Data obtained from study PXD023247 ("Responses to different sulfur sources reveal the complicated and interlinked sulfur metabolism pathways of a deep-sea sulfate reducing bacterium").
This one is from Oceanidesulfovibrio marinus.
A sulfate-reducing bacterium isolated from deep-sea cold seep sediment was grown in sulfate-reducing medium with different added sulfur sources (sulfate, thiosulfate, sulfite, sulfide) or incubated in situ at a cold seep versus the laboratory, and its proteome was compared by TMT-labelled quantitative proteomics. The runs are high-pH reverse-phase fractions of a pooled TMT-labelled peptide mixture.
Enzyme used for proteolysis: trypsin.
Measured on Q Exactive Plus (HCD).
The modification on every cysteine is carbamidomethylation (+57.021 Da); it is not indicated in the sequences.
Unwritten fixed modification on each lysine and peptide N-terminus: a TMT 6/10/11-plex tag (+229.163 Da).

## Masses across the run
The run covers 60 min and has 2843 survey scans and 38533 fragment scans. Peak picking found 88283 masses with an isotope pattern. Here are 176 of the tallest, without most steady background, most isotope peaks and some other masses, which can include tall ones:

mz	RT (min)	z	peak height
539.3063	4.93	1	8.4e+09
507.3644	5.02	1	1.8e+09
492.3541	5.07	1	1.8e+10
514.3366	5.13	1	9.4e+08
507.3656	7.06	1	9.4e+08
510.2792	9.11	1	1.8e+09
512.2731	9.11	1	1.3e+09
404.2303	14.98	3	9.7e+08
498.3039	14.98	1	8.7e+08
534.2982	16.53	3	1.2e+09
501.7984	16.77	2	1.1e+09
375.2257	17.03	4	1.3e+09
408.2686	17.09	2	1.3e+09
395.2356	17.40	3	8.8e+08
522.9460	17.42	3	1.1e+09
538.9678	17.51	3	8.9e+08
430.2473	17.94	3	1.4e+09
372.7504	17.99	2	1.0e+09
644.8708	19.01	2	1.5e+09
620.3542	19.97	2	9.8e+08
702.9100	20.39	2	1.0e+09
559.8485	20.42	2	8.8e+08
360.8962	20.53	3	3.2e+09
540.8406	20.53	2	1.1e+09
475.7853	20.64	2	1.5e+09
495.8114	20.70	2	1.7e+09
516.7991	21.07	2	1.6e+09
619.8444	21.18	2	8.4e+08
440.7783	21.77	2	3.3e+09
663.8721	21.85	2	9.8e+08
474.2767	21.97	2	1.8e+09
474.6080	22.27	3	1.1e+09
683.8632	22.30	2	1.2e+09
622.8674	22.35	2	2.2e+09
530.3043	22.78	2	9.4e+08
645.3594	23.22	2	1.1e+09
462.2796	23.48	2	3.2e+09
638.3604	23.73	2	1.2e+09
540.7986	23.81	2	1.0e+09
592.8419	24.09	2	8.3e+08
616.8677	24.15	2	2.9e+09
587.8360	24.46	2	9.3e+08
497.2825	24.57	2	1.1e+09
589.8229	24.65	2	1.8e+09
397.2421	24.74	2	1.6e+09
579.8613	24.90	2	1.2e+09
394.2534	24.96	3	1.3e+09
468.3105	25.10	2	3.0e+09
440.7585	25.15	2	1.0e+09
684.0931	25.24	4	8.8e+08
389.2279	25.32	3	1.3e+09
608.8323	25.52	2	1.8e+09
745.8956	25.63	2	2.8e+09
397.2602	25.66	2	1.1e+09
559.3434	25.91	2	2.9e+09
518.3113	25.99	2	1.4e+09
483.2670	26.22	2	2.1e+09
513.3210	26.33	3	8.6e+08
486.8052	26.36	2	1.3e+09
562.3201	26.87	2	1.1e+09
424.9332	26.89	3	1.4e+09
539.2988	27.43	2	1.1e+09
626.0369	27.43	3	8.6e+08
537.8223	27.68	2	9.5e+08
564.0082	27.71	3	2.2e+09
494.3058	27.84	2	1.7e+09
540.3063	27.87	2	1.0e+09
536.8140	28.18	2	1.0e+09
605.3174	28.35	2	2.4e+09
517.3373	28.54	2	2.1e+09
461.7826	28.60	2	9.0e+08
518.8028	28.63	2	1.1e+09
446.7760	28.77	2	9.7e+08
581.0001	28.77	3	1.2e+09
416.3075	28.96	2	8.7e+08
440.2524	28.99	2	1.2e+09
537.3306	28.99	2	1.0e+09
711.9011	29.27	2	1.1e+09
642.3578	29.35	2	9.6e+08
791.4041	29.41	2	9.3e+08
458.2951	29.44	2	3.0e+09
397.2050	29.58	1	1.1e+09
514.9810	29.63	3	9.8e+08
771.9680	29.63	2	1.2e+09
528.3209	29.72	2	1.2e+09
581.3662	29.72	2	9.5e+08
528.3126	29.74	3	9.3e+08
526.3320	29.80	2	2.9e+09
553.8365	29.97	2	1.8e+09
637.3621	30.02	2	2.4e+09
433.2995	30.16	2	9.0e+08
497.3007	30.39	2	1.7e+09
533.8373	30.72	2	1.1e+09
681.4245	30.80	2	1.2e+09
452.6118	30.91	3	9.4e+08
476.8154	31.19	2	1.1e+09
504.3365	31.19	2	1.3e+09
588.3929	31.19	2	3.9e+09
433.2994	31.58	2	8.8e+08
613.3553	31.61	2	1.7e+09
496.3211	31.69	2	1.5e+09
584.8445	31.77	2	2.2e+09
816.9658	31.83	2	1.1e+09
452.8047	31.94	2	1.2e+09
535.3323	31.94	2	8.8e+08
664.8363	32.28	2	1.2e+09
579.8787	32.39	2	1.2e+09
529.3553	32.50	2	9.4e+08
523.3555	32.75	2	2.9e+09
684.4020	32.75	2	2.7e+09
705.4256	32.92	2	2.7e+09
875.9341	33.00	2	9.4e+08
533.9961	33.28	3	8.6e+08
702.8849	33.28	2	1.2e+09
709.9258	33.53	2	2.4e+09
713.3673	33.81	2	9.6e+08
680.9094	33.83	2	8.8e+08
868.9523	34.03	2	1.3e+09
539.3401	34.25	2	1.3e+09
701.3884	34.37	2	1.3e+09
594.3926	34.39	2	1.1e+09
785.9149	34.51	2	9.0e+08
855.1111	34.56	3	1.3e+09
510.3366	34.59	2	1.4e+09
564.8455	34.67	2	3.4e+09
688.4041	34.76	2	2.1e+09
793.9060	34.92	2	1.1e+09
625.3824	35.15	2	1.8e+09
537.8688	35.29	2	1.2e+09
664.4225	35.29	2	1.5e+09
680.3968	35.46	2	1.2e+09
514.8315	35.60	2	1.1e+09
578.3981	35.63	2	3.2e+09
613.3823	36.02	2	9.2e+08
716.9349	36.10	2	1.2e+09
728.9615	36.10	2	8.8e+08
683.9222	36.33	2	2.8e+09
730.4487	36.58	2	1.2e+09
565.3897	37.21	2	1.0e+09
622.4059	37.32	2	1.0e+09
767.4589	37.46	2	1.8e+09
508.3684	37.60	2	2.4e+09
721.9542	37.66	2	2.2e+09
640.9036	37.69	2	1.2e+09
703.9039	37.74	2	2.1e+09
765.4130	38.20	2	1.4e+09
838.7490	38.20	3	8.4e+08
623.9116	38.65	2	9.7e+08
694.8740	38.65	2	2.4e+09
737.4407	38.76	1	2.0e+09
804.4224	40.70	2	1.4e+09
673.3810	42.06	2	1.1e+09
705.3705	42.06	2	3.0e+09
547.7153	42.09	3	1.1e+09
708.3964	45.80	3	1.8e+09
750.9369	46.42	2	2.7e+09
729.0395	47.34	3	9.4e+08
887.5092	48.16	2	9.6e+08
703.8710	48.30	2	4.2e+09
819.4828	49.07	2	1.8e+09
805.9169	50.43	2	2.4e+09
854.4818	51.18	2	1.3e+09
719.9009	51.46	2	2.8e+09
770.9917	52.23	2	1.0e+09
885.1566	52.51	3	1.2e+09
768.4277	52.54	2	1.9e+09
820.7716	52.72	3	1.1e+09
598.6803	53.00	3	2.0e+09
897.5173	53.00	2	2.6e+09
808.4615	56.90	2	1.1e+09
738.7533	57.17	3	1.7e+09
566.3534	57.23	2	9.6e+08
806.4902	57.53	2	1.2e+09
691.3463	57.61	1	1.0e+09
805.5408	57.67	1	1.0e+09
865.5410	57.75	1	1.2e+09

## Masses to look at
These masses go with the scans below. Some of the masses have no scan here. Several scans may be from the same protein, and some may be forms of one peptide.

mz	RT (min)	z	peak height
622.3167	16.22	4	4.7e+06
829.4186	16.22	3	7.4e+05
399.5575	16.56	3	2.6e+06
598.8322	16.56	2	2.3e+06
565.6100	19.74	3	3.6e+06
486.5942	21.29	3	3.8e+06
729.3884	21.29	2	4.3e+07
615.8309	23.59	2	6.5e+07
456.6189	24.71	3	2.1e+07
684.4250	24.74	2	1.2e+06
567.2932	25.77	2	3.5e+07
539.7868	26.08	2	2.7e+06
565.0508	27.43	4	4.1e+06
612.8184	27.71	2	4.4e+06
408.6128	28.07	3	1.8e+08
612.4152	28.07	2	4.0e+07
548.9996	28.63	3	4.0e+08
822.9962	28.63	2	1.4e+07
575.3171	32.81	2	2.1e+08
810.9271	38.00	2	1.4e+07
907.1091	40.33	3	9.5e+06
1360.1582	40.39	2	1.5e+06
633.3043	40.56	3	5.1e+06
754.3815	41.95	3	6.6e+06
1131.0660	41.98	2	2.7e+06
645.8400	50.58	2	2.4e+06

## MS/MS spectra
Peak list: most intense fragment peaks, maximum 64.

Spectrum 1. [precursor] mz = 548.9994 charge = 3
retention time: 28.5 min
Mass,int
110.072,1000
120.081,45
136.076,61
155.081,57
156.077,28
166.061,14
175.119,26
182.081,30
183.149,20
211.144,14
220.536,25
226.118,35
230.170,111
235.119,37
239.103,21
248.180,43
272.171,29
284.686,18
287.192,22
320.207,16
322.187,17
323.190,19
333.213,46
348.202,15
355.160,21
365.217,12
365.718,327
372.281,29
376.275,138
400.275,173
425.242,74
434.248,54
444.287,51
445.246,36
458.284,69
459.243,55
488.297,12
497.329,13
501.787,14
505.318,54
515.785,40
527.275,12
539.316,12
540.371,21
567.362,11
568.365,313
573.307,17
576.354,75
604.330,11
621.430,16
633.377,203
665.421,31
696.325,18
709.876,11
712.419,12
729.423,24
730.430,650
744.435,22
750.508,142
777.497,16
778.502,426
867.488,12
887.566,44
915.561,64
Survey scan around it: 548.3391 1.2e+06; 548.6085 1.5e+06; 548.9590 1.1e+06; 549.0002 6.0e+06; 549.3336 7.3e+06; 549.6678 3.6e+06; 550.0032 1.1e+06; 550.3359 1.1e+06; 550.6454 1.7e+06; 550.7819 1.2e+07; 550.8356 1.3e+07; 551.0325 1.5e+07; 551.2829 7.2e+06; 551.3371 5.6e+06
Putative IDs:
* GLPAPLHPGAEK (prob. 99%)
Protein: C4-dicarboxylate ABC transporter substrate-binding protein (DQK91_12090, A0A6P1ZIV7)
Fragment assignments: [(110.072, "immonium H"), (730.430, "y5+"), (778.502, "b6+"), (365.718, "y5++"), (568.365, "b4+"), (633.377, "y4+"), (400.275, "b2+"), (750.508, "a6+"), (376.275, "y1+"), (230.170, "tag ion"), (576.354, "y3+"), (425.242, "y6-H2O++"), (458.284, "b7++"), (915.561, "b7+"), (155.081, "internal-PG"), (434.248, "y6++"), (505.318, "y2+"), (887.566, "a7+"), (235.119, "internal-HP"), (226.118, "internal-PGA"), (665.421, "b5+"), (372.281, "a2+"), (287.192, "b1+"), (540.371, "a4+"), (355.160, "internal-PGAE"), (183.149, "internal-LP-CO"), (348.202, "internal-PLH"), (211.144, "internal-LP"), (497.329, "b3+"), (539.316, "y8++"), (712.419, "y5-H2O+"), (867.488, "y6+")]

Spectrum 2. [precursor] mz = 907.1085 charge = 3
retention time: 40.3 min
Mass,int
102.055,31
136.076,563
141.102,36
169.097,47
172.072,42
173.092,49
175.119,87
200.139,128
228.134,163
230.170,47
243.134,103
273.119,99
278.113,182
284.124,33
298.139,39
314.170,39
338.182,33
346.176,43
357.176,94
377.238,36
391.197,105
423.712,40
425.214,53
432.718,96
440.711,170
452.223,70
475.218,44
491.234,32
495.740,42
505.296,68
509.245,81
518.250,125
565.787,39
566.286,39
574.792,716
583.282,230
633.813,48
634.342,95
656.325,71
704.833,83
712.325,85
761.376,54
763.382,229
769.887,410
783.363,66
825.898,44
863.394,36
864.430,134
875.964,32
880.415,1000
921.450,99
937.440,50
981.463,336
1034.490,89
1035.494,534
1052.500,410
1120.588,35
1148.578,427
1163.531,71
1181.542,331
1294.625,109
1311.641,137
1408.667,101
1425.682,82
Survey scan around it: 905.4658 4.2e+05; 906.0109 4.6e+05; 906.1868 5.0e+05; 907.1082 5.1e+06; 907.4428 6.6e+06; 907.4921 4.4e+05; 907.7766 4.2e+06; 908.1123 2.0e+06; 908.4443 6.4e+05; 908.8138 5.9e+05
Putative IDs:
* FQEETGNLYNLEATPAEGTSYR (prob. 99%)
Protein: Ribonucleoside triphosphate reductase (E8L03_16020, A0ABX6NJY1)
Fragment assignments: [(880.415, "y8+"), (136.076, "immonium Y"), (1035.494, "b7+"), (1148.578, "b8+"), (1052.500, "y10+"), (981.463, "y9+"), (1181.542, "y11+"), (583.282, "y5+"), (763.382, "b4+"), (278.113, "internal-YN"), (440.711, "y8++"), (228.134, "internal-NL"), (1311.641, "b9+"), (864.430, "b5+"), (200.139, "internal-NL-CO"), (1294.625, "y12+"), (391.197, "internal-NLY"), (243.134, "internal-LE"), (1408.667, "y13+"), (273.119, "internal-TGN"), (921.450, "b6+"), (634.342, "b3+"), (357.176, "internal-NLE"), (1034.490, "y10-H2O+"), (175.119, "y1+"), (712.325, "y6+"), (704.833, "y13++"), (1425.682, "b10+"), (1163.531, "y11-H2O+"), (505.296, "b2+"), (783.363, "y7+"), (425.214, "y3+"), (173.092, "internal-AT"), (169.097, "internal-PA"), (230.170, "tag ion"), (172.072, "internal-GN"), (298.139, "internal-PAE"), (314.170, "internal-LEA"), (863.394, "y8-NH3+"), (377.238, "b1+"), (141.102, "internal-PA-CO"), (1120.588, "a8+"), (338.182, "y2+"), (491.234, "y9++"), (102.055, "immonium E")]

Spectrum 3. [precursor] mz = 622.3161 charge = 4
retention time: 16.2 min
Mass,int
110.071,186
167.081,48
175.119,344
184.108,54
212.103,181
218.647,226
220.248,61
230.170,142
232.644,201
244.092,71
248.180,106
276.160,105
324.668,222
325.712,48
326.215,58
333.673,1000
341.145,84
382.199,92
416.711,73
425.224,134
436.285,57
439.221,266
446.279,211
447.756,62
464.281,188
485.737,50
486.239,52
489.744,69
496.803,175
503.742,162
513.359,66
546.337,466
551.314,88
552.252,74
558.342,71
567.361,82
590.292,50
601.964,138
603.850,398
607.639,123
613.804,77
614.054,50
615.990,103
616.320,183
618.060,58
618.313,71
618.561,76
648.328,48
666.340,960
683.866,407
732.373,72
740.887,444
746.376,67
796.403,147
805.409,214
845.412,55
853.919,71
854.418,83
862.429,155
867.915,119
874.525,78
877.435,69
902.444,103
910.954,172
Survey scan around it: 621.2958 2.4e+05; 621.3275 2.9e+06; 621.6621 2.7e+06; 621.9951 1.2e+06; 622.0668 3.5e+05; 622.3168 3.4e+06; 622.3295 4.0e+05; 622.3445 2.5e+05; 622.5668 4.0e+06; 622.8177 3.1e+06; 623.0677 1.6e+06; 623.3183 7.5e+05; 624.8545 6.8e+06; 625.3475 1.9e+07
Putative IDs:
* PHSDPNENCDVTPARPVPVR (prob. 99%)
Protein: NAD kinase (nadK, A0A6P1ZKF9)
Fragment assignments: [(333.673, "b4++"), (666.340, "b4+"), (546.337, "y10++"), (740.887, "y13++"), (683.866, "y12++"), (603.850, "y11++"), (175.119, "y1+"), (439.221, "b6++"), (324.668, "b4-H2O++"), (805.409, "y14++"), (446.279, "y8++"), (232.644, "b2++"), (464.281, "b2+"), (110.071, "immonium H"), (212.103, "internal-PN"), (496.803, "y9++"), (910.954, "y16++"), (503.742, "b7++"), (862.429, "y15++"), (796.403, "y14-H2O++"), (230.170, "tag ion"), (607.639, "y16+++"), (276.160, "b3++"), (902.444, "y16-NH3++"), (382.199, "b5++"), (551.314, "b3+"), (341.145, "internal-PNE"), (854.418, "y15-NH3++ iso1"), (567.361, "y5+"), (874.525, "y8-NH3+"), (618.561, "precursor-NH3++++ iso2"), (552.252, "b8-NH3++"), (732.373, "y13-NH3++"), (853.919, "y15-NH3++"), (244.092, "internal-NE"), (618.313, "precursor-NH3++++ iso1"), (877.435, "b6+"), (618.060, "precursor-NH3++++"), (436.285, "a2+"), (184.108, "internal-PN-CO"), (648.328, "b4-H2O+")]

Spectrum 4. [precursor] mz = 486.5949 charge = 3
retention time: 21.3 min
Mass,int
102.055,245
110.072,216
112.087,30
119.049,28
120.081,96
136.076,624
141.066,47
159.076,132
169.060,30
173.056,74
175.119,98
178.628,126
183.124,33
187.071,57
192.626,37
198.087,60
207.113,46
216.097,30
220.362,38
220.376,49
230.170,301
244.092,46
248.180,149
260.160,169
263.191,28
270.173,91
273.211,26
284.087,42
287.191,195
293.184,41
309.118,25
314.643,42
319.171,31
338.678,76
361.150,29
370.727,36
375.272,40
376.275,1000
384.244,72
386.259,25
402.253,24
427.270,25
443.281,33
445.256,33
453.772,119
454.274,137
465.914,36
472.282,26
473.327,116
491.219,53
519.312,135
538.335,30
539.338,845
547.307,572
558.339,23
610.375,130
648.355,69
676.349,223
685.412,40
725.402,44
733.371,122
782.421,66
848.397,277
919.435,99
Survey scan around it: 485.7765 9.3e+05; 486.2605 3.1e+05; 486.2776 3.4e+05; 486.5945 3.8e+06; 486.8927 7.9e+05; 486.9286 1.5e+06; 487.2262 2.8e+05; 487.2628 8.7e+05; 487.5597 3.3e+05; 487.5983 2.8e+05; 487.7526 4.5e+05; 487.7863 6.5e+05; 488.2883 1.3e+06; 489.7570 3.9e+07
Putative IDs:
* GPYEGN(+0.98)AYK (prob. 99%)
Protein: C4-dicarboxylate ABC transporter substrate-binding protein (DQK91_12090, A0A6P1ZIV7)
Fragment assignments: [(376.275, "y1+"), (539.338, "y2+"), (136.076, "immonium Y"), (547.307, "b3+"), (230.170, "tag ion"), (848.397, "b6+"), (102.055, "immonium E"), (676.349, "b4+"), (287.191, "b1+"), (519.312, "a3+"), (159.076, "internal-EG-CO"), (610.375, "y3+"), (733.371, "b5+"), (919.435, "b7+"), (270.173, "y2++"), (173.056, "internal-GN(+0.98)"), (384.244, "b2+"), (648.355, "a4+"), (782.421, "y5+"), (187.071, "internal-EG"), (244.092, "internal-GN(+0.98)A"), (725.402, "y4+"), (169.060, "internal-EG-H2O")]

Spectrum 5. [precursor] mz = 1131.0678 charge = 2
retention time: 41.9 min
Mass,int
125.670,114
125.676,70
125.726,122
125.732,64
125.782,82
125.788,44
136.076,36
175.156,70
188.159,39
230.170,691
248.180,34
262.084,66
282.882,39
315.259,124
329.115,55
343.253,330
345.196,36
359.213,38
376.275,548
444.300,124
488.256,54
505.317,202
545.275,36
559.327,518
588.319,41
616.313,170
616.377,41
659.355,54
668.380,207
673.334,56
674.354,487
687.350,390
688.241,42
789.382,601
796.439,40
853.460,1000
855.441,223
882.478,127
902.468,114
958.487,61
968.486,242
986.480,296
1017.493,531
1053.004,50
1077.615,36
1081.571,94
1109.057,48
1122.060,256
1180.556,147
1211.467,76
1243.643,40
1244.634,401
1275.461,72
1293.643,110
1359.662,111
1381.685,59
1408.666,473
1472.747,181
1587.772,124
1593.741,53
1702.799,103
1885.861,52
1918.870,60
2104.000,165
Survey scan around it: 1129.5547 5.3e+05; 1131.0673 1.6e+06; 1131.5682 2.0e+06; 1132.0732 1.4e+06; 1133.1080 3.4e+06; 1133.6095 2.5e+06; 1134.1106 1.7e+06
Putative IDs:
* LTDDDIDYIDGQYEK (prob. 99%)
Protein: CsbD family protein (DQK91_05600, A0A6P1ZHT1)
Fragment assignments: [(853.460, "y5+"), (230.170, "tag ion"), (789.382, "b5+"), (376.275, "y1+"), (1017.493, "b7+"), (559.327, "b3+"), (674.354, "b4+"), (1408.666, "b10+"), (1244.634, "y8+"), (343.253, "b1+"), (1122.060, "precursor-H2O++"), (968.486, "y6+"), (668.380, "y3+"), (505.317, "y2+"), (1472.747, "y10+"), (1180.556, "b8+"), (444.300, "b2+"), (315.259, "a1+"), (1587.772, "y11+"), (902.468, "b6+"), (1359.662, "y9+"), (1293.643, "b9+"), (1702.799, "y12+"), (1081.571, "y7+"), (1918.870, "y14+"), (1593.741, "b12+"), (1885.861, "b14+"), (796.439, "y4+"), (136.076, "immonium Y")]

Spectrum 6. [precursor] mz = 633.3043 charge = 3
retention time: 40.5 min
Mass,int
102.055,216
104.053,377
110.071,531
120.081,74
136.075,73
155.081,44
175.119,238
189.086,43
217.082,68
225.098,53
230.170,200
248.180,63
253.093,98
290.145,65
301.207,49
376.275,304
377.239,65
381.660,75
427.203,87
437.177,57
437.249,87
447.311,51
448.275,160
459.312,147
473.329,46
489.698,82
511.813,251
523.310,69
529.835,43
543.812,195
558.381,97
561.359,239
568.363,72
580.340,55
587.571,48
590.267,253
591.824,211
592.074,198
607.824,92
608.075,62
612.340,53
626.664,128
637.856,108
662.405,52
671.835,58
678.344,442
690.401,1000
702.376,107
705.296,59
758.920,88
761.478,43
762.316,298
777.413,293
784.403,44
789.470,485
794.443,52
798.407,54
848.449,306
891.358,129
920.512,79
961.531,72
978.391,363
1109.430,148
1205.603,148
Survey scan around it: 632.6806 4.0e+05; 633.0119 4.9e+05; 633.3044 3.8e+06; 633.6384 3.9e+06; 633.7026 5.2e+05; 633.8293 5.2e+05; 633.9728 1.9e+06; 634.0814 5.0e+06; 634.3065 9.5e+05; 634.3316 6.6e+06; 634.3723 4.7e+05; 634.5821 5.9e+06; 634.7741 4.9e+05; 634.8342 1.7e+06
Putative IDs:
* AFLEVMSEGDYHDR (prob. 99%)
Protein: Ribonucleoside triphosphate reductase (E8L03_16020, A0ABX6NJY1)
Fragment assignments: [(690.401, "b4+"), (110.071, "immonium H"), (789.470, "b5+"), (104.053, "immonium M"), (978.391, "y8+"), (762.316, "y6+"), (590.267, "y4+"), (561.359, "b3+"), (175.119, "y1+"), (102.055, "immonium E"), (230.170, "tag ion"), (448.275, "b2+"), (1109.430, "y9+"), (891.358, "y7+"), (253.093, "internal-HD"), (427.203, "y3+"), (489.698, "y8++"), (920.512, "b6+"), (381.660, "y6++"), (120.081, "immonium F"), (136.075, "immonium Y"), (217.082, "internal-SE"), (290.145, "y2+"), (705.296, "y5+"), (437.177, "y7-H2O++"), (225.098, "internal-HD-CO"), (662.405, "a4+"), (301.207, "b1+"), (189.086, "internal-SE-CO"), (761.478, "a5+")]

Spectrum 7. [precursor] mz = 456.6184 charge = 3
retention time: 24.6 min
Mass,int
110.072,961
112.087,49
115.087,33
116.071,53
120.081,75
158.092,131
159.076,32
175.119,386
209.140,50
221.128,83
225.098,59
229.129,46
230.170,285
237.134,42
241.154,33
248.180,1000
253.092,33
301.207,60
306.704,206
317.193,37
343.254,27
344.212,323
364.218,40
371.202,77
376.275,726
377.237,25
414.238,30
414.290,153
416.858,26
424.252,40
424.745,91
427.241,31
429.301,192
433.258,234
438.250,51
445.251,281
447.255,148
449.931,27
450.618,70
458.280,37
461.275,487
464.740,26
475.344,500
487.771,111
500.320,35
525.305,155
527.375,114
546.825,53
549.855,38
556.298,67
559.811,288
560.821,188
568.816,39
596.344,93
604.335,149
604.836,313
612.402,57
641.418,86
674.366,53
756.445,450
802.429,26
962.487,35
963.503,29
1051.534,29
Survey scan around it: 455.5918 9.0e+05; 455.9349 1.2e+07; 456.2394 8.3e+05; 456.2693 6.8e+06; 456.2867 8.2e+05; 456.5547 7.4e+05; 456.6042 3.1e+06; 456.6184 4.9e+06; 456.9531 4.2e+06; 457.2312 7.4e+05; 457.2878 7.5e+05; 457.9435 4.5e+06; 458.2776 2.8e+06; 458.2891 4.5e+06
Putative IDs:
* ALLNDHVK (prob. 99%)
Protein: C4-dicarboxylate ABC transporter substrate-binding protein (DQK91_12090, A0A6P1ZIV7)
Fragment assignments: [(110.072, "immonium H"), (376.275, "y1+"), (475.344, "y2+"), (756.445, "b5+"), (230.170, "tag ion"), (306.704, "y3++"), (414.290, "b2+"), (447.255, "b6++"), (527.375, "b3+"), (641.418, "b4+"), (450.618, "precursor-H2O+++"), (301.207, "b1+"), (612.402, "y3+"), (438.250, "b6-H2O++"), (364.218, "y4++")]

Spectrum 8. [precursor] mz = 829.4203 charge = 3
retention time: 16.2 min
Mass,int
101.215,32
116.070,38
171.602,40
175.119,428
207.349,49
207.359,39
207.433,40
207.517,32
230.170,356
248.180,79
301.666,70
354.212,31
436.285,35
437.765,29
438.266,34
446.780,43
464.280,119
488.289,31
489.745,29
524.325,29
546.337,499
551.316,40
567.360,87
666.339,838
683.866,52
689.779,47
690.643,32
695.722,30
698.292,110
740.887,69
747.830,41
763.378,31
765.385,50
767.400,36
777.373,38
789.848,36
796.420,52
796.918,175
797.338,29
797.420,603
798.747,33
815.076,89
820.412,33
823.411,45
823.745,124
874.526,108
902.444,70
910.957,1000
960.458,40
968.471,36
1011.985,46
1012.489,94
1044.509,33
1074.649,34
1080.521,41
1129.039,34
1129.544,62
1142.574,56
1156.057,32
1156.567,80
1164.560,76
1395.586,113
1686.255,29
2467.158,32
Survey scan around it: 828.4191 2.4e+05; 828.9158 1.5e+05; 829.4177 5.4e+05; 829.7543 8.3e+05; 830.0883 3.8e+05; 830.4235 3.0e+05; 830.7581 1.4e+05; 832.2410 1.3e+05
The same neutral mass as scan 3, in a different charge state and at about the same time. Recurring here: that scan's b3+, b4+, y1+, y5+, y10++, y12++, y13++ and y16++.
Putative IDs:
* PHSDPNENCDVTPARPVPVR (prob. 99%)
Protein: NAD kinase (nadK, A0A6P1ZKF9)
Fragment assignments: [(910.957, "y16++"), (666.339, "b4+"), (546.337, "y10++"), (175.119, "y1+"), (230.170, "tag ion"), (823.745, "precursor-NH3+++"), (464.280, "b2+"), (1395.586, "b10+"), (698.292, "b10++"), (874.526, "y8-NH3+"), (1012.489, "y18++ iso1"), (567.360, "y5+"), (1156.567, "b19++"), (902.444, "y16-NH3++"), (740.887, "y13++"), (683.866, "y12++"), (689.779, "b10-NH3++"), (1011.985, "y18++"), (823.411, "precursor-H2O+++"), (747.830, "b11++"), (1080.521, "y19++"), (551.316, "b3+"), (968.471, "y17++"), (436.285, "a2+"), (1074.649, "y10-NH3+"), (354.212, "y3-NH3+"), (488.289, "y9-NH3++"), (437.765, "y8-NH3++")]

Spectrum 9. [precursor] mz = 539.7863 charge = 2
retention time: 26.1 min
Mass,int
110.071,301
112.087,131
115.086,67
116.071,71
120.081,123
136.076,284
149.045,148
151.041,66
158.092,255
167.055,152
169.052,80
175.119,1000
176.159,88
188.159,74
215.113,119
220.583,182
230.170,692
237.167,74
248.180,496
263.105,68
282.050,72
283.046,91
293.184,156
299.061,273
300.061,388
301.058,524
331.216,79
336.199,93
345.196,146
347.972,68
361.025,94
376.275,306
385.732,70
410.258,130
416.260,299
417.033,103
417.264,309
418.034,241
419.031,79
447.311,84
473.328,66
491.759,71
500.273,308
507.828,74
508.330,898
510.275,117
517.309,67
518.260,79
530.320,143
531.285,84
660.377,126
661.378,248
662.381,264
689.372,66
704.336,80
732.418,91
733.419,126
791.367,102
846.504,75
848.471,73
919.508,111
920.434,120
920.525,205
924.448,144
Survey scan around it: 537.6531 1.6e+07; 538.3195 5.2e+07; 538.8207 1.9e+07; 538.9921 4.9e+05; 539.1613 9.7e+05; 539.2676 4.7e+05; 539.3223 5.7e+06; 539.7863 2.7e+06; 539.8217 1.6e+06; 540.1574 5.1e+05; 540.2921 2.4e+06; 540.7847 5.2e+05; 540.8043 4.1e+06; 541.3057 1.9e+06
Putative IDs:
* CAGWSLR (prob. 80%)
Protein: Ribonucleoside triphosphate reductase (E8L03_16020, A0ABX6NJY1), if the peptide is right
Fragment assignments: [(175.119, "y1+"), (230.170, "tag ion"), (158.092, "y1-NH3+"), (112.087, "immonium R-NH3"), (791.367, "b5+"), (704.336, "b4+"), (518.260, "b3+"), (689.372, "y6+")]

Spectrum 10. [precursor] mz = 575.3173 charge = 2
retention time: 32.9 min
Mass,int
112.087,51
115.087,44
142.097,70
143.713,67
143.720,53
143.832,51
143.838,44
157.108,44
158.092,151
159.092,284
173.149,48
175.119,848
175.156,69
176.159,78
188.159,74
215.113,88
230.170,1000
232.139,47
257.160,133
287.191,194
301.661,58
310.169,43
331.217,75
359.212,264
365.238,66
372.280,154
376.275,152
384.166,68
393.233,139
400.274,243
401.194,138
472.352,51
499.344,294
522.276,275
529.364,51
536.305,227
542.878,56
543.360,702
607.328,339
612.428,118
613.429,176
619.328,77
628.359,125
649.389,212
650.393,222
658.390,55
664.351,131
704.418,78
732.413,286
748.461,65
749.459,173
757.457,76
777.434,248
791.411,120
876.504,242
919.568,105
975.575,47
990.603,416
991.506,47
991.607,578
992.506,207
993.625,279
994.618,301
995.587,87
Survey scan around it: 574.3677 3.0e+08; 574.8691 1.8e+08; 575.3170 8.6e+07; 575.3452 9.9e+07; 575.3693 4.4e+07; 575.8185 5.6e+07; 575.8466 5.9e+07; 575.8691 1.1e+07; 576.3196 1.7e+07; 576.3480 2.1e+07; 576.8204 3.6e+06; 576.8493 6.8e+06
Putative IDs:
* EYPIWGR (prob. 99%)
Protein: C4-dicarboxylate ABC transporter substrate-binding protein (DQK91_12090, A0A6P1ZIV7)
Fragment assignments: [(230.170, "tag ion"), (175.119, "y1+"), (732.413, "b4+"), (159.092, "immonium W"), (522.276, "b2+"), (359.212, "b1+"), (158.092, "y1-NH3+"), (401.194, "y3-NH3+"), (628.359, "y5+"), (791.411, "y6+"), (215.113, "y2-NH3+"), (704.418, "a4+"), (619.328, "b3+"), (331.217, "a1+"), (112.087, "immonium R-NH3"), (232.139, "y2+"), (157.108, "y1-H2O+")]

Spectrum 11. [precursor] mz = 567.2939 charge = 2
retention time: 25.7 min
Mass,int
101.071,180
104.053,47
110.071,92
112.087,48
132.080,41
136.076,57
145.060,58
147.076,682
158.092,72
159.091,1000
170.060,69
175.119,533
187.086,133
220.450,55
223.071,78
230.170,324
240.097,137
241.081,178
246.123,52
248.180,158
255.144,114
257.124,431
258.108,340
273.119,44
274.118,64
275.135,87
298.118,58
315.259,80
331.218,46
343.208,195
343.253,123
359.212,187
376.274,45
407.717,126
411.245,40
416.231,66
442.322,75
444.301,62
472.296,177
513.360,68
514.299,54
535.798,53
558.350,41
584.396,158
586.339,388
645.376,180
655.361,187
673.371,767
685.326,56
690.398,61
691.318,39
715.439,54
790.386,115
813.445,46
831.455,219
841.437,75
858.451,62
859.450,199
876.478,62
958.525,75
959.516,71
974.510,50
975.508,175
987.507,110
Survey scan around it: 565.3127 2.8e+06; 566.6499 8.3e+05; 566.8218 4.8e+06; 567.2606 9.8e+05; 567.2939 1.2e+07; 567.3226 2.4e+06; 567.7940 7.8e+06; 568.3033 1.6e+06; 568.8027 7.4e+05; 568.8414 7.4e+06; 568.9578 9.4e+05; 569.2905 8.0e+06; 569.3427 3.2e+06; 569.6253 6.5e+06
Putative IDs:
* EINSWQQ (prob. 99%)
Protein: CsbD family protein (DQK91_05600, A0A6P1ZHT1)
Fragment assignments: [(159.091, "immonium W"), (673.371, "b4+"), (147.076, "y1+"), (257.124, "y2-H2O+"), (586.339, "b3+"), (258.108, "y2-NH3+"), (230.170, "tag ion"), (831.455, "a5+"), (859.450, "b5+"), (359.212, "b1+"), (655.361, "b4-H2O+"), (645.376, "a4+"), (101.071, "immonium Q"), (472.296, "b2+"), (987.507, "b6+"), (275.135, "y2+"), (841.437, "b5-H2O+"), (959.516, "a6+"), (274.118, "internal-SW"), (444.301, "a2+"), (246.123, "internal-SW-CO"), (331.218, "a1+")]

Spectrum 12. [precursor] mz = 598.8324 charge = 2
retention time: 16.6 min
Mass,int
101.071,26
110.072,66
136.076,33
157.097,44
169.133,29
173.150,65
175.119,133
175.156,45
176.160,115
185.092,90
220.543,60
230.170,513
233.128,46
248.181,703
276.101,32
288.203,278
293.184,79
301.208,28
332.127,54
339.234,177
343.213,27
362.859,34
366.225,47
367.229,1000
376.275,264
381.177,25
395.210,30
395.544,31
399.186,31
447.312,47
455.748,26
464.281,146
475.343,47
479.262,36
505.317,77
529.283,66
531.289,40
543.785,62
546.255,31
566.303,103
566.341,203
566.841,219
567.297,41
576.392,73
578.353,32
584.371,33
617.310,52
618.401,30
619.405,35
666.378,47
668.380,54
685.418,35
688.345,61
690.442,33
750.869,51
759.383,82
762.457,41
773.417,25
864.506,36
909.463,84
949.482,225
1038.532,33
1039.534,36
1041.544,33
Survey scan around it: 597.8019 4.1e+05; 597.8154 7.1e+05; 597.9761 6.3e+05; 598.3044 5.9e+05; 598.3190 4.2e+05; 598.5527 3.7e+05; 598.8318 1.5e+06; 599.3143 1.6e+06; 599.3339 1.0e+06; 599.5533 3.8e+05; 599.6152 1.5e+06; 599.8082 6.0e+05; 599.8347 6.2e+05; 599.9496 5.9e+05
Putative IDs:
* AHLDGADLR (prob. 90%)
Protein: Pentapeptide repeat-containing protein (E8L03_19840, A0ABX6NK36)
Fragment assignments: [(230.170, "tag ion"), (288.203, "y2+"), (175.119, "y1+"), (909.463, "b7+"), (110.072, "immonium H"), (666.378, "b4+"), (531.289, "y5+"), (301.208, "b1+")]

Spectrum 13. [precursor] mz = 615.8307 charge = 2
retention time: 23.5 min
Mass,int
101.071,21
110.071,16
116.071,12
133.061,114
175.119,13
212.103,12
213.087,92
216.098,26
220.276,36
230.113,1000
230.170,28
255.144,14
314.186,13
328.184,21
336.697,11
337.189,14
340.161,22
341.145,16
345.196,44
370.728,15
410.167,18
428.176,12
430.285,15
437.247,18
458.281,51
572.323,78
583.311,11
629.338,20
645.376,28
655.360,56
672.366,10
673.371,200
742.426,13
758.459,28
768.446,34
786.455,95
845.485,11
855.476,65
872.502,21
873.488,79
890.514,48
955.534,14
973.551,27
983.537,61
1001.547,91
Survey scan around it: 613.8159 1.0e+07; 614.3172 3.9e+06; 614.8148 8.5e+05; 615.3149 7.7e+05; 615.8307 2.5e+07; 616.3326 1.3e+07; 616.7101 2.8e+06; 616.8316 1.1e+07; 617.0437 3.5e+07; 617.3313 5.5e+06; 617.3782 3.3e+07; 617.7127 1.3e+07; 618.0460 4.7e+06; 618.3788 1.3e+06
Putative IDs:
* DINTISQPN (prob. 99%)
Protein: C4-dicarboxylate ABC transporter substrate-binding protein (DQK91_12090, A0A6P1ZIV7)
Fragment assignments: [(230.113, "y2+"), (673.371, "b4+"), (133.061, "y1+"), (786.455, "b5+"), (213.087, "y2-NH3+"), (1001.547, "b7+"), (873.488, "b6+"), (572.323, "b3+"), (855.476, "b6-H2O+"), (983.537, "b7-H2O+"), (655.360, "b4-H2O+"), (458.281, "b2+"), (345.196, "b1+"), (768.446, "b5-H2O+"), (645.376, "a4+"), (230.170, "tag ion"), (758.459, "a5+"), (973.551, "a7+"), (216.098, "internal-NT"), (340.161, "y3-H2O+"), (101.071, "immonium Q"), (341.145, "y3-NH3+"), (430.285, "a2+"), (428.176, "y4-NH3+"), (212.103, "y2-H2O+")]

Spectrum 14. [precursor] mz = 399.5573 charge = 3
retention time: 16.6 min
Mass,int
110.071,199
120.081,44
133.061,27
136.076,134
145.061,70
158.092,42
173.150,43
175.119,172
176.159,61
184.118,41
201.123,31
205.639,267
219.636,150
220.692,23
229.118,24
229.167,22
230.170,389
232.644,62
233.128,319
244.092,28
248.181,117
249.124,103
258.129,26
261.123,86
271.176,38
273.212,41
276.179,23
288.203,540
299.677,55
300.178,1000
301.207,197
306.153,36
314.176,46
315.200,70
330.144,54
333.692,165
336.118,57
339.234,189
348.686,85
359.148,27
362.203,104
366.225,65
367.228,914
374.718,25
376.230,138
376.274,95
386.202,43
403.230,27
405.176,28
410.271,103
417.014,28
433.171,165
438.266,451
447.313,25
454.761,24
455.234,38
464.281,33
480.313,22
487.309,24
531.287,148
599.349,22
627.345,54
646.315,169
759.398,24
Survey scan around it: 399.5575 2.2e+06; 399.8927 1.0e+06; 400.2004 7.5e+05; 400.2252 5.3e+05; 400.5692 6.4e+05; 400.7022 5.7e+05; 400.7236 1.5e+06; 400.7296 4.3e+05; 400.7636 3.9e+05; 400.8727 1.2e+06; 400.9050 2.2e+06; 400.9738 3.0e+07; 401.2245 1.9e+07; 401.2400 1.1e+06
Same neutral mass as scan 12, in a different charge state and at about the same time. Shared peaks include scan 12's b1+, y1+, y2+ and y5+.
Putative IDs:
* AHLDGADLR (prob. 99%)
Protein: Pentapeptide repeat-containing protein (E8L03_19840, A0ABX6NK36)
Fragment assignments: [(288.203, "y2+"), (438.266, "b2+"), (230.170, "tag ion"), (110.071, "immonium H"), (301.207, "b1+"), (175.119, "y1+"), (646.315, "y6+"), (333.692, "b4++"), (219.636, "b2++"), (531.287, "y5+"), (362.203, "b5++"), (410.271, "a2+"), (386.202, "y3-NH3+"), (158.092, "y1-NH3+"), (273.212, "a1+"), (455.234, "b7++"), (271.176, "y2-NH3+"), (244.092, "internal-DGA"), (403.230, "y3+"), (759.398, "y7+"), (276.179, "b3++")]

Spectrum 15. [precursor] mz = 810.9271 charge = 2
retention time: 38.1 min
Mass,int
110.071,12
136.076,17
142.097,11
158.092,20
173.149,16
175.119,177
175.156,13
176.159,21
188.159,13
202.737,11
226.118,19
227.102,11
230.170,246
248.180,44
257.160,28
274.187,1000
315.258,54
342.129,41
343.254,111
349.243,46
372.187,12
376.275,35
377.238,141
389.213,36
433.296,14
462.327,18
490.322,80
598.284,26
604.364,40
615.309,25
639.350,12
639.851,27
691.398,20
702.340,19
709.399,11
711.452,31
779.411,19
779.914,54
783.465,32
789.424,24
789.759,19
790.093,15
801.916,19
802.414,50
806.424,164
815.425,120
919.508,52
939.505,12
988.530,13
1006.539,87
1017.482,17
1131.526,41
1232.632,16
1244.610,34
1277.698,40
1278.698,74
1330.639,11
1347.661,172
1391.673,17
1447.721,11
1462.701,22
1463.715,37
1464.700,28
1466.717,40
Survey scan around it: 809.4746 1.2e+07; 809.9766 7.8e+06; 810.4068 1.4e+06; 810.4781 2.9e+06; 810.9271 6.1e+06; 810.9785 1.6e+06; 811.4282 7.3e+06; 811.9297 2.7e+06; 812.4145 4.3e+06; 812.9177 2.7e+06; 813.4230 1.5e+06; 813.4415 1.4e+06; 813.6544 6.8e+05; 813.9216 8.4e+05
Putative IDs:
* FINSDLSPEDVR (prob. 99%)
Protein: Ribonucleoside triphosphate reductase (E8L03_16020, A0ABX6NJY1)
Fragment assignments: [(274.187, "y2+"), (230.170, "tag ion"), (175.119, "y1+"), (1347.661, "b10+"), (806.424, "b5+"), (377.238, "b1+"), (815.425, "y7+"), (1006.539, "b7+"), (490.322, "b2+"), (919.508, "b6+"), (802.414, "precursor-NH3++"), (349.243, "a1+"), (342.129, "internal-PED"), (1131.526, "y10+"), (604.364, "b3+"), (389.213, "y3+"), (1244.610, "y11+"), (257.160, "y2-NH3+"), (598.284, "y5-NH3+"), (615.309, "y5+"), (158.092, "y1-NH3+"), (691.398, "b4+"), (702.340, "y6+"), (801.916, "precursor-H2O++"), (462.327, "a2+"), (1017.482, "y9+"), (1232.632, "b9+"), (988.530, "b7-H2O+"), (372.187, "y3-NH3+"), (1330.639, "b10-NH3+"), (227.102, "internal-PE")]

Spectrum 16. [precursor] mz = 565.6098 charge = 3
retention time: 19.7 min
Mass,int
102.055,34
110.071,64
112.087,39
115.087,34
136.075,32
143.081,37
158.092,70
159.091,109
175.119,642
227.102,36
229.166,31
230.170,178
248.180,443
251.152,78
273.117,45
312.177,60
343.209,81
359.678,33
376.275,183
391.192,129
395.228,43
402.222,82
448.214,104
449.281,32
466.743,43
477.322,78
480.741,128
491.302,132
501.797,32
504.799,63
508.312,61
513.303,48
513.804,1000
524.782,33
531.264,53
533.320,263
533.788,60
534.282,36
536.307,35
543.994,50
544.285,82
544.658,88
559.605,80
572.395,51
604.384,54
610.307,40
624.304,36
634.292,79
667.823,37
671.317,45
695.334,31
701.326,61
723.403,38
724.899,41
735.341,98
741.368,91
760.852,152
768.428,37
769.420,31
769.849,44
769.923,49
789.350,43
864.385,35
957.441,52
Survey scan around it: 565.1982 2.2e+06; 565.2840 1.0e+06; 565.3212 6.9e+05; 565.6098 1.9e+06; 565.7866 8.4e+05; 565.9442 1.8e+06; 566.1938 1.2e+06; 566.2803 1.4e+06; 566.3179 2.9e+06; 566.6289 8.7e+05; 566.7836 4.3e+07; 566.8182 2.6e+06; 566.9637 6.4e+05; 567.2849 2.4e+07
Putative IDs:
* RDGCLETWSADR (prob. 99%)
Protein: Ribonucleoside triphosphate reductase (E8L03_16020, A0ABX6NJY1)
Fragment assignments: [(175.119, "y1+"), (230.170, "tag ion"), (760.852, "b11++"), (480.741, "b6++"), (159.091, "immonium W"), (448.214, "y4+"), (735.341, "y6+"), (559.605, "precursor-H2O+++"), (634.292, "y5+"), (251.152, "b2++"), (158.092, "y1-NH3+"), (701.326, "b4-NH3+"), (531.264, "b7++"), (273.117, "y2-NH3+"), (112.087, "immonium R-NH3"), (667.823, "b9++"), (624.304, "b8++"), (864.385, "y7+"), (102.055, "immonium E"), (359.678, "b4++")]

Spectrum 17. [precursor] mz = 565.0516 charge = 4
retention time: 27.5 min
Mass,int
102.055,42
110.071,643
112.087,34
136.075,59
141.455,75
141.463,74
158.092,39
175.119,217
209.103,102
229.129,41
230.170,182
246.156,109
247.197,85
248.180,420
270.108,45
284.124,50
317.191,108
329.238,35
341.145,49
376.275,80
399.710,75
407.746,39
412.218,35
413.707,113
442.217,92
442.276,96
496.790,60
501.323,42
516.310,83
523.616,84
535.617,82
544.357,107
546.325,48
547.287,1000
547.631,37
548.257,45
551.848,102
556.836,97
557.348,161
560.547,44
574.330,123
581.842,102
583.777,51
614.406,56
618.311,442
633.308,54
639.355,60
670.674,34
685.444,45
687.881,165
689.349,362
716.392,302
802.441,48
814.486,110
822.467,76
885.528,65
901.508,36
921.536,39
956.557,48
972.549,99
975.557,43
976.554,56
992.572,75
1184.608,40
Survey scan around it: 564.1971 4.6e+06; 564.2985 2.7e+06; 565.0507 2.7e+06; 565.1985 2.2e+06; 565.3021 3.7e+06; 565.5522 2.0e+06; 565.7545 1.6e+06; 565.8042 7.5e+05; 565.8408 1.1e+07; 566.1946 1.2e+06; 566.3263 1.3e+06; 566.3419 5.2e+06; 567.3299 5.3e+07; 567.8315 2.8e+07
Putative IDs: unidentified

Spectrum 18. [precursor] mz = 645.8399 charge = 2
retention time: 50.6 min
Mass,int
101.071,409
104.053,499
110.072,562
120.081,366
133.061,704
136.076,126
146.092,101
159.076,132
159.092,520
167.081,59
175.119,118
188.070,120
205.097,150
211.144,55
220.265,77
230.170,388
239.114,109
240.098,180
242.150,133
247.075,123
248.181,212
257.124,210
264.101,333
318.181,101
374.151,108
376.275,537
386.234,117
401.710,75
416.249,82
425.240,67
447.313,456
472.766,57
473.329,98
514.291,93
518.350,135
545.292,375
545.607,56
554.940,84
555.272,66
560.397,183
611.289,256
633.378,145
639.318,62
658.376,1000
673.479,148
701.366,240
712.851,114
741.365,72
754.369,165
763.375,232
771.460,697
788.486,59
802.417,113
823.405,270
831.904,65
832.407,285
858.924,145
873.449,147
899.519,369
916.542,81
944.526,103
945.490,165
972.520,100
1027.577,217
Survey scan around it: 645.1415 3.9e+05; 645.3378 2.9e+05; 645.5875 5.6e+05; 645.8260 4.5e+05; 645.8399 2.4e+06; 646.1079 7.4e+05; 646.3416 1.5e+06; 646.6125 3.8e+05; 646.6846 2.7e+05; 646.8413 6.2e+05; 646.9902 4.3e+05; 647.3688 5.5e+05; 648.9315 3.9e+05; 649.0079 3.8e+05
Putative IDs:
* WELLQQMN (prob. 99%)
Protein: Keratin, type II cytoskeletal 2 epidermal (KRT2, P35908, Homo sapiens) (or a close relative), a common contaminant
Fragment assignments: [(658.376, "b3+"), (133.061, "y1+"), (771.460, "b4+"), (159.092, "immonium W"), (104.053, "immonium M"), (101.071, "immonium Q"), (230.170, "tag ion"), (545.292, "b2+"), (899.519, "b5+"), (264.101, "y2+"), (1027.577, "b6+"), (247.075, "y2-NH3+"), (374.151, "y3-H2O+"), (416.249, "b1+")]

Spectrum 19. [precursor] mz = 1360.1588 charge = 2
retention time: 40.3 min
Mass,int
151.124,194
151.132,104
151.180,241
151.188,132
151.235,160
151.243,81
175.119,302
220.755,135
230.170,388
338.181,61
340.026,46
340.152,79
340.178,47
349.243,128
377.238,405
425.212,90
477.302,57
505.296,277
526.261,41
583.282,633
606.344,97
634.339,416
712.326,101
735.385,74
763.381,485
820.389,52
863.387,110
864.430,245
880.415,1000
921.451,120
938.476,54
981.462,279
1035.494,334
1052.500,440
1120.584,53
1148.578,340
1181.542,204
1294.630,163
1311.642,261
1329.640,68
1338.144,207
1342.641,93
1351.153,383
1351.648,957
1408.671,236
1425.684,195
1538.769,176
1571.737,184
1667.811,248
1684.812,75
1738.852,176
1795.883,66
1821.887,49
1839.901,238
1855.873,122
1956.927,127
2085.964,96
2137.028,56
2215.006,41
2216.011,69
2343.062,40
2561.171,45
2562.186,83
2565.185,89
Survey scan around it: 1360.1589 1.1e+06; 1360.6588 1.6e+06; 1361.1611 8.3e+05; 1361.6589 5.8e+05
Same neutral mass as scan 2, in a different charge state and at about the same time. The peaks in common include that scan's y5+, y6+, y8+, y9+, y10+, y11+, y12+ and y13+.
Putative IDs:
* FQEETGNLYNLEATPAEGTSYR (prob. 99%)
Protein: Ribonucleoside triphosphate reductase (E8L03_16020, A0ABX6NJY1)
Fragment assignments: [(880.415, "y8+"), (1351.648, "precursor-NH3++"), (583.282, "y5+"), (763.381, "b4+"), (1052.500, "y10+"), (634.339, "b3+"), (377.238, "b1+"), (230.170, "tag ion"), (1351.153, "precursor-H2O++"), (1148.578, "b8+"), (1035.494, "b7+"), (175.119, "y1+"), (981.462, "y9+"), (505.296, "b2+"), (1311.642, "b9+"), (1667.811, "b12+"), (864.430, "b5+"), (1839.901, "b14+"), (1408.671, "y13+"), (1181.542, "y11+"), (1425.684, "b10+"), (1571.737, "y14+"), (1738.852, "b13+"), (1538.769, "b11+"), (1294.630, "y12+"), (349.243, "a1+"), (1956.927, "y18+"), (1855.873, "y17+"), (921.451, "b6+"), (863.387, "y8-NH3+"), (712.326, "y6+"), (606.344, "a3+"), (2085.964, "y19+"), (425.212, "y3+"), (1684.812, "y15+"), (735.385, "a4+"), (2216.011, "y20+ iso1"), (338.181, "y2+"), (477.302, "a2+"), (2137.028, "b17+"), (1120.584, "a8+"), (1821.887, "b14-H2O+"), (526.261, "y4+"), (2215.006, "y20+"), (2343.062, "y21+")]

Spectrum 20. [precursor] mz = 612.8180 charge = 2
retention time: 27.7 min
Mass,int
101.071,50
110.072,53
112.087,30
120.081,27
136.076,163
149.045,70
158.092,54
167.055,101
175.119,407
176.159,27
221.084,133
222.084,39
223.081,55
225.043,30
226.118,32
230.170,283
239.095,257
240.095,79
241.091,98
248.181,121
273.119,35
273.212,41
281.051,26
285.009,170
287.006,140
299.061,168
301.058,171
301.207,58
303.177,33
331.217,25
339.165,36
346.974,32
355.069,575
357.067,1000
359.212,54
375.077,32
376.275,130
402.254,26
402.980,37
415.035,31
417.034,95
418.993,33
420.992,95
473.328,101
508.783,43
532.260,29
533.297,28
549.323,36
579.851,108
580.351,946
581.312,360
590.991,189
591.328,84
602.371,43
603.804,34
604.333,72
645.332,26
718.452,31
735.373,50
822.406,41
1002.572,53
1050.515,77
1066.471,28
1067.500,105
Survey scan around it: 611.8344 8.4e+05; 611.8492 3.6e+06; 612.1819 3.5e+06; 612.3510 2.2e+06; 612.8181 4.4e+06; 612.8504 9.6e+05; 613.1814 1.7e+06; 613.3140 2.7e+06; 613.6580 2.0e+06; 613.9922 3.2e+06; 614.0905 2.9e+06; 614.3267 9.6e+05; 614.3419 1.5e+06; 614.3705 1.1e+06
Putative IDs:
* ATMAMSLDR (prob. 90%)
Protein: C4-dicarboxylate ABC transporter substrate-binding protein (DQK91_12090, A0A6P1ZIV7)
Fragment assignments: [(175.119, "y1+"), (230.170, "tag ion"), (1050.515, "b8+"), (604.333, "b4+"), (301.207, "b1+"), (158.092, "y1-NH3+"), (735.373, "b5+"), (822.406, "b6+"), (273.212, "a1+"), (273.119, "y2-NH3+"), (112.087, "immonium R-NH3"), (533.297, "b3+"), (402.254, "b2+")]

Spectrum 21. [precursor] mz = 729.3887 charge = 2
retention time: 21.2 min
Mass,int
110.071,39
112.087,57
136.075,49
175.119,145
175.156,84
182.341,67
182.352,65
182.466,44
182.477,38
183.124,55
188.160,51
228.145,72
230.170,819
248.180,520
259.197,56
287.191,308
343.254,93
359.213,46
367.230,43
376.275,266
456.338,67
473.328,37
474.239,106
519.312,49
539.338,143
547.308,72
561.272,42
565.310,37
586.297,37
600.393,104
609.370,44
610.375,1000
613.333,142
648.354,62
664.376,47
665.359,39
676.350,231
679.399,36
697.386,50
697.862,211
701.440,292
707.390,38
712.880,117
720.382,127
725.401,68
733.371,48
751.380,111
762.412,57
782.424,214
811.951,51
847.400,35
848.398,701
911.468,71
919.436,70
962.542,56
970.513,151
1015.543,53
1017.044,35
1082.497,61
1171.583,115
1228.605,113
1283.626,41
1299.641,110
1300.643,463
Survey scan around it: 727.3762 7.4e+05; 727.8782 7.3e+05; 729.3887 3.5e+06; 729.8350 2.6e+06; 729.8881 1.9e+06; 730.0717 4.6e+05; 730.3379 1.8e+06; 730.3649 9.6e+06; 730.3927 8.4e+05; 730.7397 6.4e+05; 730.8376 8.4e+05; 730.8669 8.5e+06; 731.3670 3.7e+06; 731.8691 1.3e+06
Same neutral mass as scan 4, at another charge and at about the same time. The peaks in common include scan 4's b5+, b6+, b7+, y1+, y2+, y3+, y4+ and y5+.
Putative IDs:
* GPYEGN(+0.98)AYK (prob. 99%)
Protein: C4-dicarboxylate ABC transporter substrate-binding protein (DQK91_12090, A0A6P1ZIV7)
Fragment assignments: [(610.375, "y3+"), (230.170, "tag ion"), (848.398, "b6+"), (287.191, "b1+"), (376.275, "y1+"), (676.350, "b4+"), (782.424, "y5+"), (539.338, "y2+"), (720.382, "precursor-H2O++"), (1171.583, "y8+"), (547.308, "b3+"), (911.468, "y6+"), (919.436, "b7+"), (725.401, "y4+"), (648.354, "a4+"), (1082.497, "b8+"), (259.197, "a1+"), (136.075, "immonium Y"), (519.312, "a3+"), (733.371, "b5+"), (707.390, "y4-H2O+"), (586.297, "y8++")]

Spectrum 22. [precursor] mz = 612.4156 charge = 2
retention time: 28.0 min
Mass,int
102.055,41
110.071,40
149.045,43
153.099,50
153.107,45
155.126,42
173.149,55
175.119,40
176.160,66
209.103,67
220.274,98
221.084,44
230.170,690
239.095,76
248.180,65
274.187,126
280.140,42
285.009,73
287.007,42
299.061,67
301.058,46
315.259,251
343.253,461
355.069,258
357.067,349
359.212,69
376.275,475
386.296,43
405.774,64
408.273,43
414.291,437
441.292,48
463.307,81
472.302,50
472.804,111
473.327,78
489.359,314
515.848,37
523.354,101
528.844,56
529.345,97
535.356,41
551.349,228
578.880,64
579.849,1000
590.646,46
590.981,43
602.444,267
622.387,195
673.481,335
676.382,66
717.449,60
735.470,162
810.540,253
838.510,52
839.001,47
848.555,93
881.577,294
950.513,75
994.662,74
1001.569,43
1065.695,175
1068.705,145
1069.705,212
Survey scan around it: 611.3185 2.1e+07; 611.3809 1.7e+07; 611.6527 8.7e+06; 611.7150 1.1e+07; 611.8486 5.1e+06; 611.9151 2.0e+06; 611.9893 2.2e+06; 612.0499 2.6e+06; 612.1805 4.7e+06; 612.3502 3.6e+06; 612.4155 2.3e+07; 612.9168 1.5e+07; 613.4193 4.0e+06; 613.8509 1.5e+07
Putative IDs:
* IAHAILK (prob. 99%)
Protein: Ribonucleoside triphosphate reductase (E8L03_16020, A0ABX6NJY1)
Fragment assignments: [(230.170, "tag ion"), (376.275, "y1+"), (343.253, "b1+"), (414.291, "b2+"), (673.481, "y4+"), (489.359, "y2+"), (881.577, "y6+"), (602.444, "y3+"), (810.540, "y5+"), (315.259, "a1+"), (551.349, "b3+"), (622.387, "b4+"), (735.470, "b5+"), (523.354, "a3+"), (848.555, "b6+"), (209.103, "internal-AH"), (405.774, "y5++"), (441.292, "y6++"), (386.296, "a2+"), (280.140, "internal-AHA"), (110.071, "immonium H")]

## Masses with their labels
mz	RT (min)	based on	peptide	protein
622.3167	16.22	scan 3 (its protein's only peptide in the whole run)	PHSDPNENCDVTPARPVPVR	nadK (rests on one peptide)
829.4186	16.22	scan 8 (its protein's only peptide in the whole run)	PHSDPNENCDVTPARPVPVR	nadK (rests on one peptide)
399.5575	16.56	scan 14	AHLDGADLR	Pentapeptide repeat-containing protein (A0ABX6NK36)
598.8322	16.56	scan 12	AHLDGADLR	Pentapeptide repeat-containing protein (A0ABX6NK36)
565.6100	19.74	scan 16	RDGCLETWSADR	Ribonucleoside triphosphate reductase (A0ABX6NJY1)
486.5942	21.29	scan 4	GPYEGN(+0.98)AYK	C4-dicarboxylate ABC transporter substrate-binding protein (A0A6P1ZIV7)
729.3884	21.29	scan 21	GPYEGN(+0.98)AYK	C4-dicarboxylate ABC transporter substrate-binding protein (A0A6P1ZIV7)
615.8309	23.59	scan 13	DINTISQPN	C4-dicarboxylate ABC transporter substrate-binding protein (A0A6P1ZIV7)
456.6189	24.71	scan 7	ALLNDHVK	C4-dicarboxylate ABC transporter substrate-binding protein (A0A6P1ZIV7)
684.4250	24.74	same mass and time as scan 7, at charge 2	ALLNDHVK	C4-dicarboxylate ABC transporter substrate-binding protein (A0A6P1ZIV7)
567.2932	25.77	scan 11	EINSWQQ	CsbD family protein (A0A6P1ZHT1)
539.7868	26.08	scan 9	CAGWSLR (uncertain)	Ribonucleoside triphosphate reductase (A0ABX6NJY1), if the peptide is right
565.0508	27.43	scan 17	unassigned	-
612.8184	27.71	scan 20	ATMAMSLDR	C4-dicarboxylate ABC transporter substrate-binding protein (A0A6P1ZIV7)
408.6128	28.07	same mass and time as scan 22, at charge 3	IAHAILK	Ribonucleoside triphosphate reductase (A0ABX6NJY1)
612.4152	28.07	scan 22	IAHAILK	Ribonucleoside triphosphate reductase (A0ABX6NJY1)
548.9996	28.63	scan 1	GLPAPLHPGAEK	C4-dicarboxylate ABC transporter substrate-binding protein (A0A6P1ZIV7)
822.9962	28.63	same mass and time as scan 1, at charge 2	GLPAPLHPGAEK	C4-dicarboxylate ABC transporter substrate-binding protein (A0A6P1ZIV7)
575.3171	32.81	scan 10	EYPIWGR	C4-dicarboxylate ABC transporter substrate-binding protein (A0A6P1ZIV7)
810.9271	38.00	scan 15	FINSDLSPEDVR	Ribonucleoside triphosphate reductase (A0ABX6NJY1)
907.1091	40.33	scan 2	FQEETGNLYNLEATPAEGTSYR	Ribonucleoside triphosphate reductase (A0ABX6NJY1)
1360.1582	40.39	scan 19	FQEETGNLYNLEATPAEGTSYR	Ribonucleoside triphosphate reductase (A0ABX6NJY1)
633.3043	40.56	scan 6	AFLEVMSEGDYHDR	Ribonucleoside triphosphate reductase (A0ABX6NJY1)
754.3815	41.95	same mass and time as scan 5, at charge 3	LTDDDIDYIDGQYEK	CsbD family protein (A0A6P1ZHT1)
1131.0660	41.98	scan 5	LTDDDIDYIDGQYEK	CsbD family protein (A0A6P1ZHT1)
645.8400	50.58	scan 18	WELLQQMN	KRT2 of Homo sapiens (or a close relative), a contaminant

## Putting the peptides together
- Scans 1, 4, 7, 10, 13, 20 and 21: 6 peptides of C4-dicarboxylate ABC transporter substrate-binding protein (DQK91_12090, A0A6P1ZIV7). These scans cover residues 103-111, 127-134, 236-242, 256-264, 297-305 and 309-320 of its 329 residues.
- Scans 2, 6, 15, 16, 19 and 22: 5 peptides of Ribonucleoside triphosphate reductase (E8L03_16020, A0ABX6NJY1). These scans cover residues 8-26, 309-322, 362-373 and 512-533 of its 688 residues. Scan 9 may belong here too.
- Scans 5 and 11: 2 peptides of CsbD family protein (DQK91_05600, A0A6P1ZHT1). These scans cover residues 24-38 and 57-63 of its 63 residues.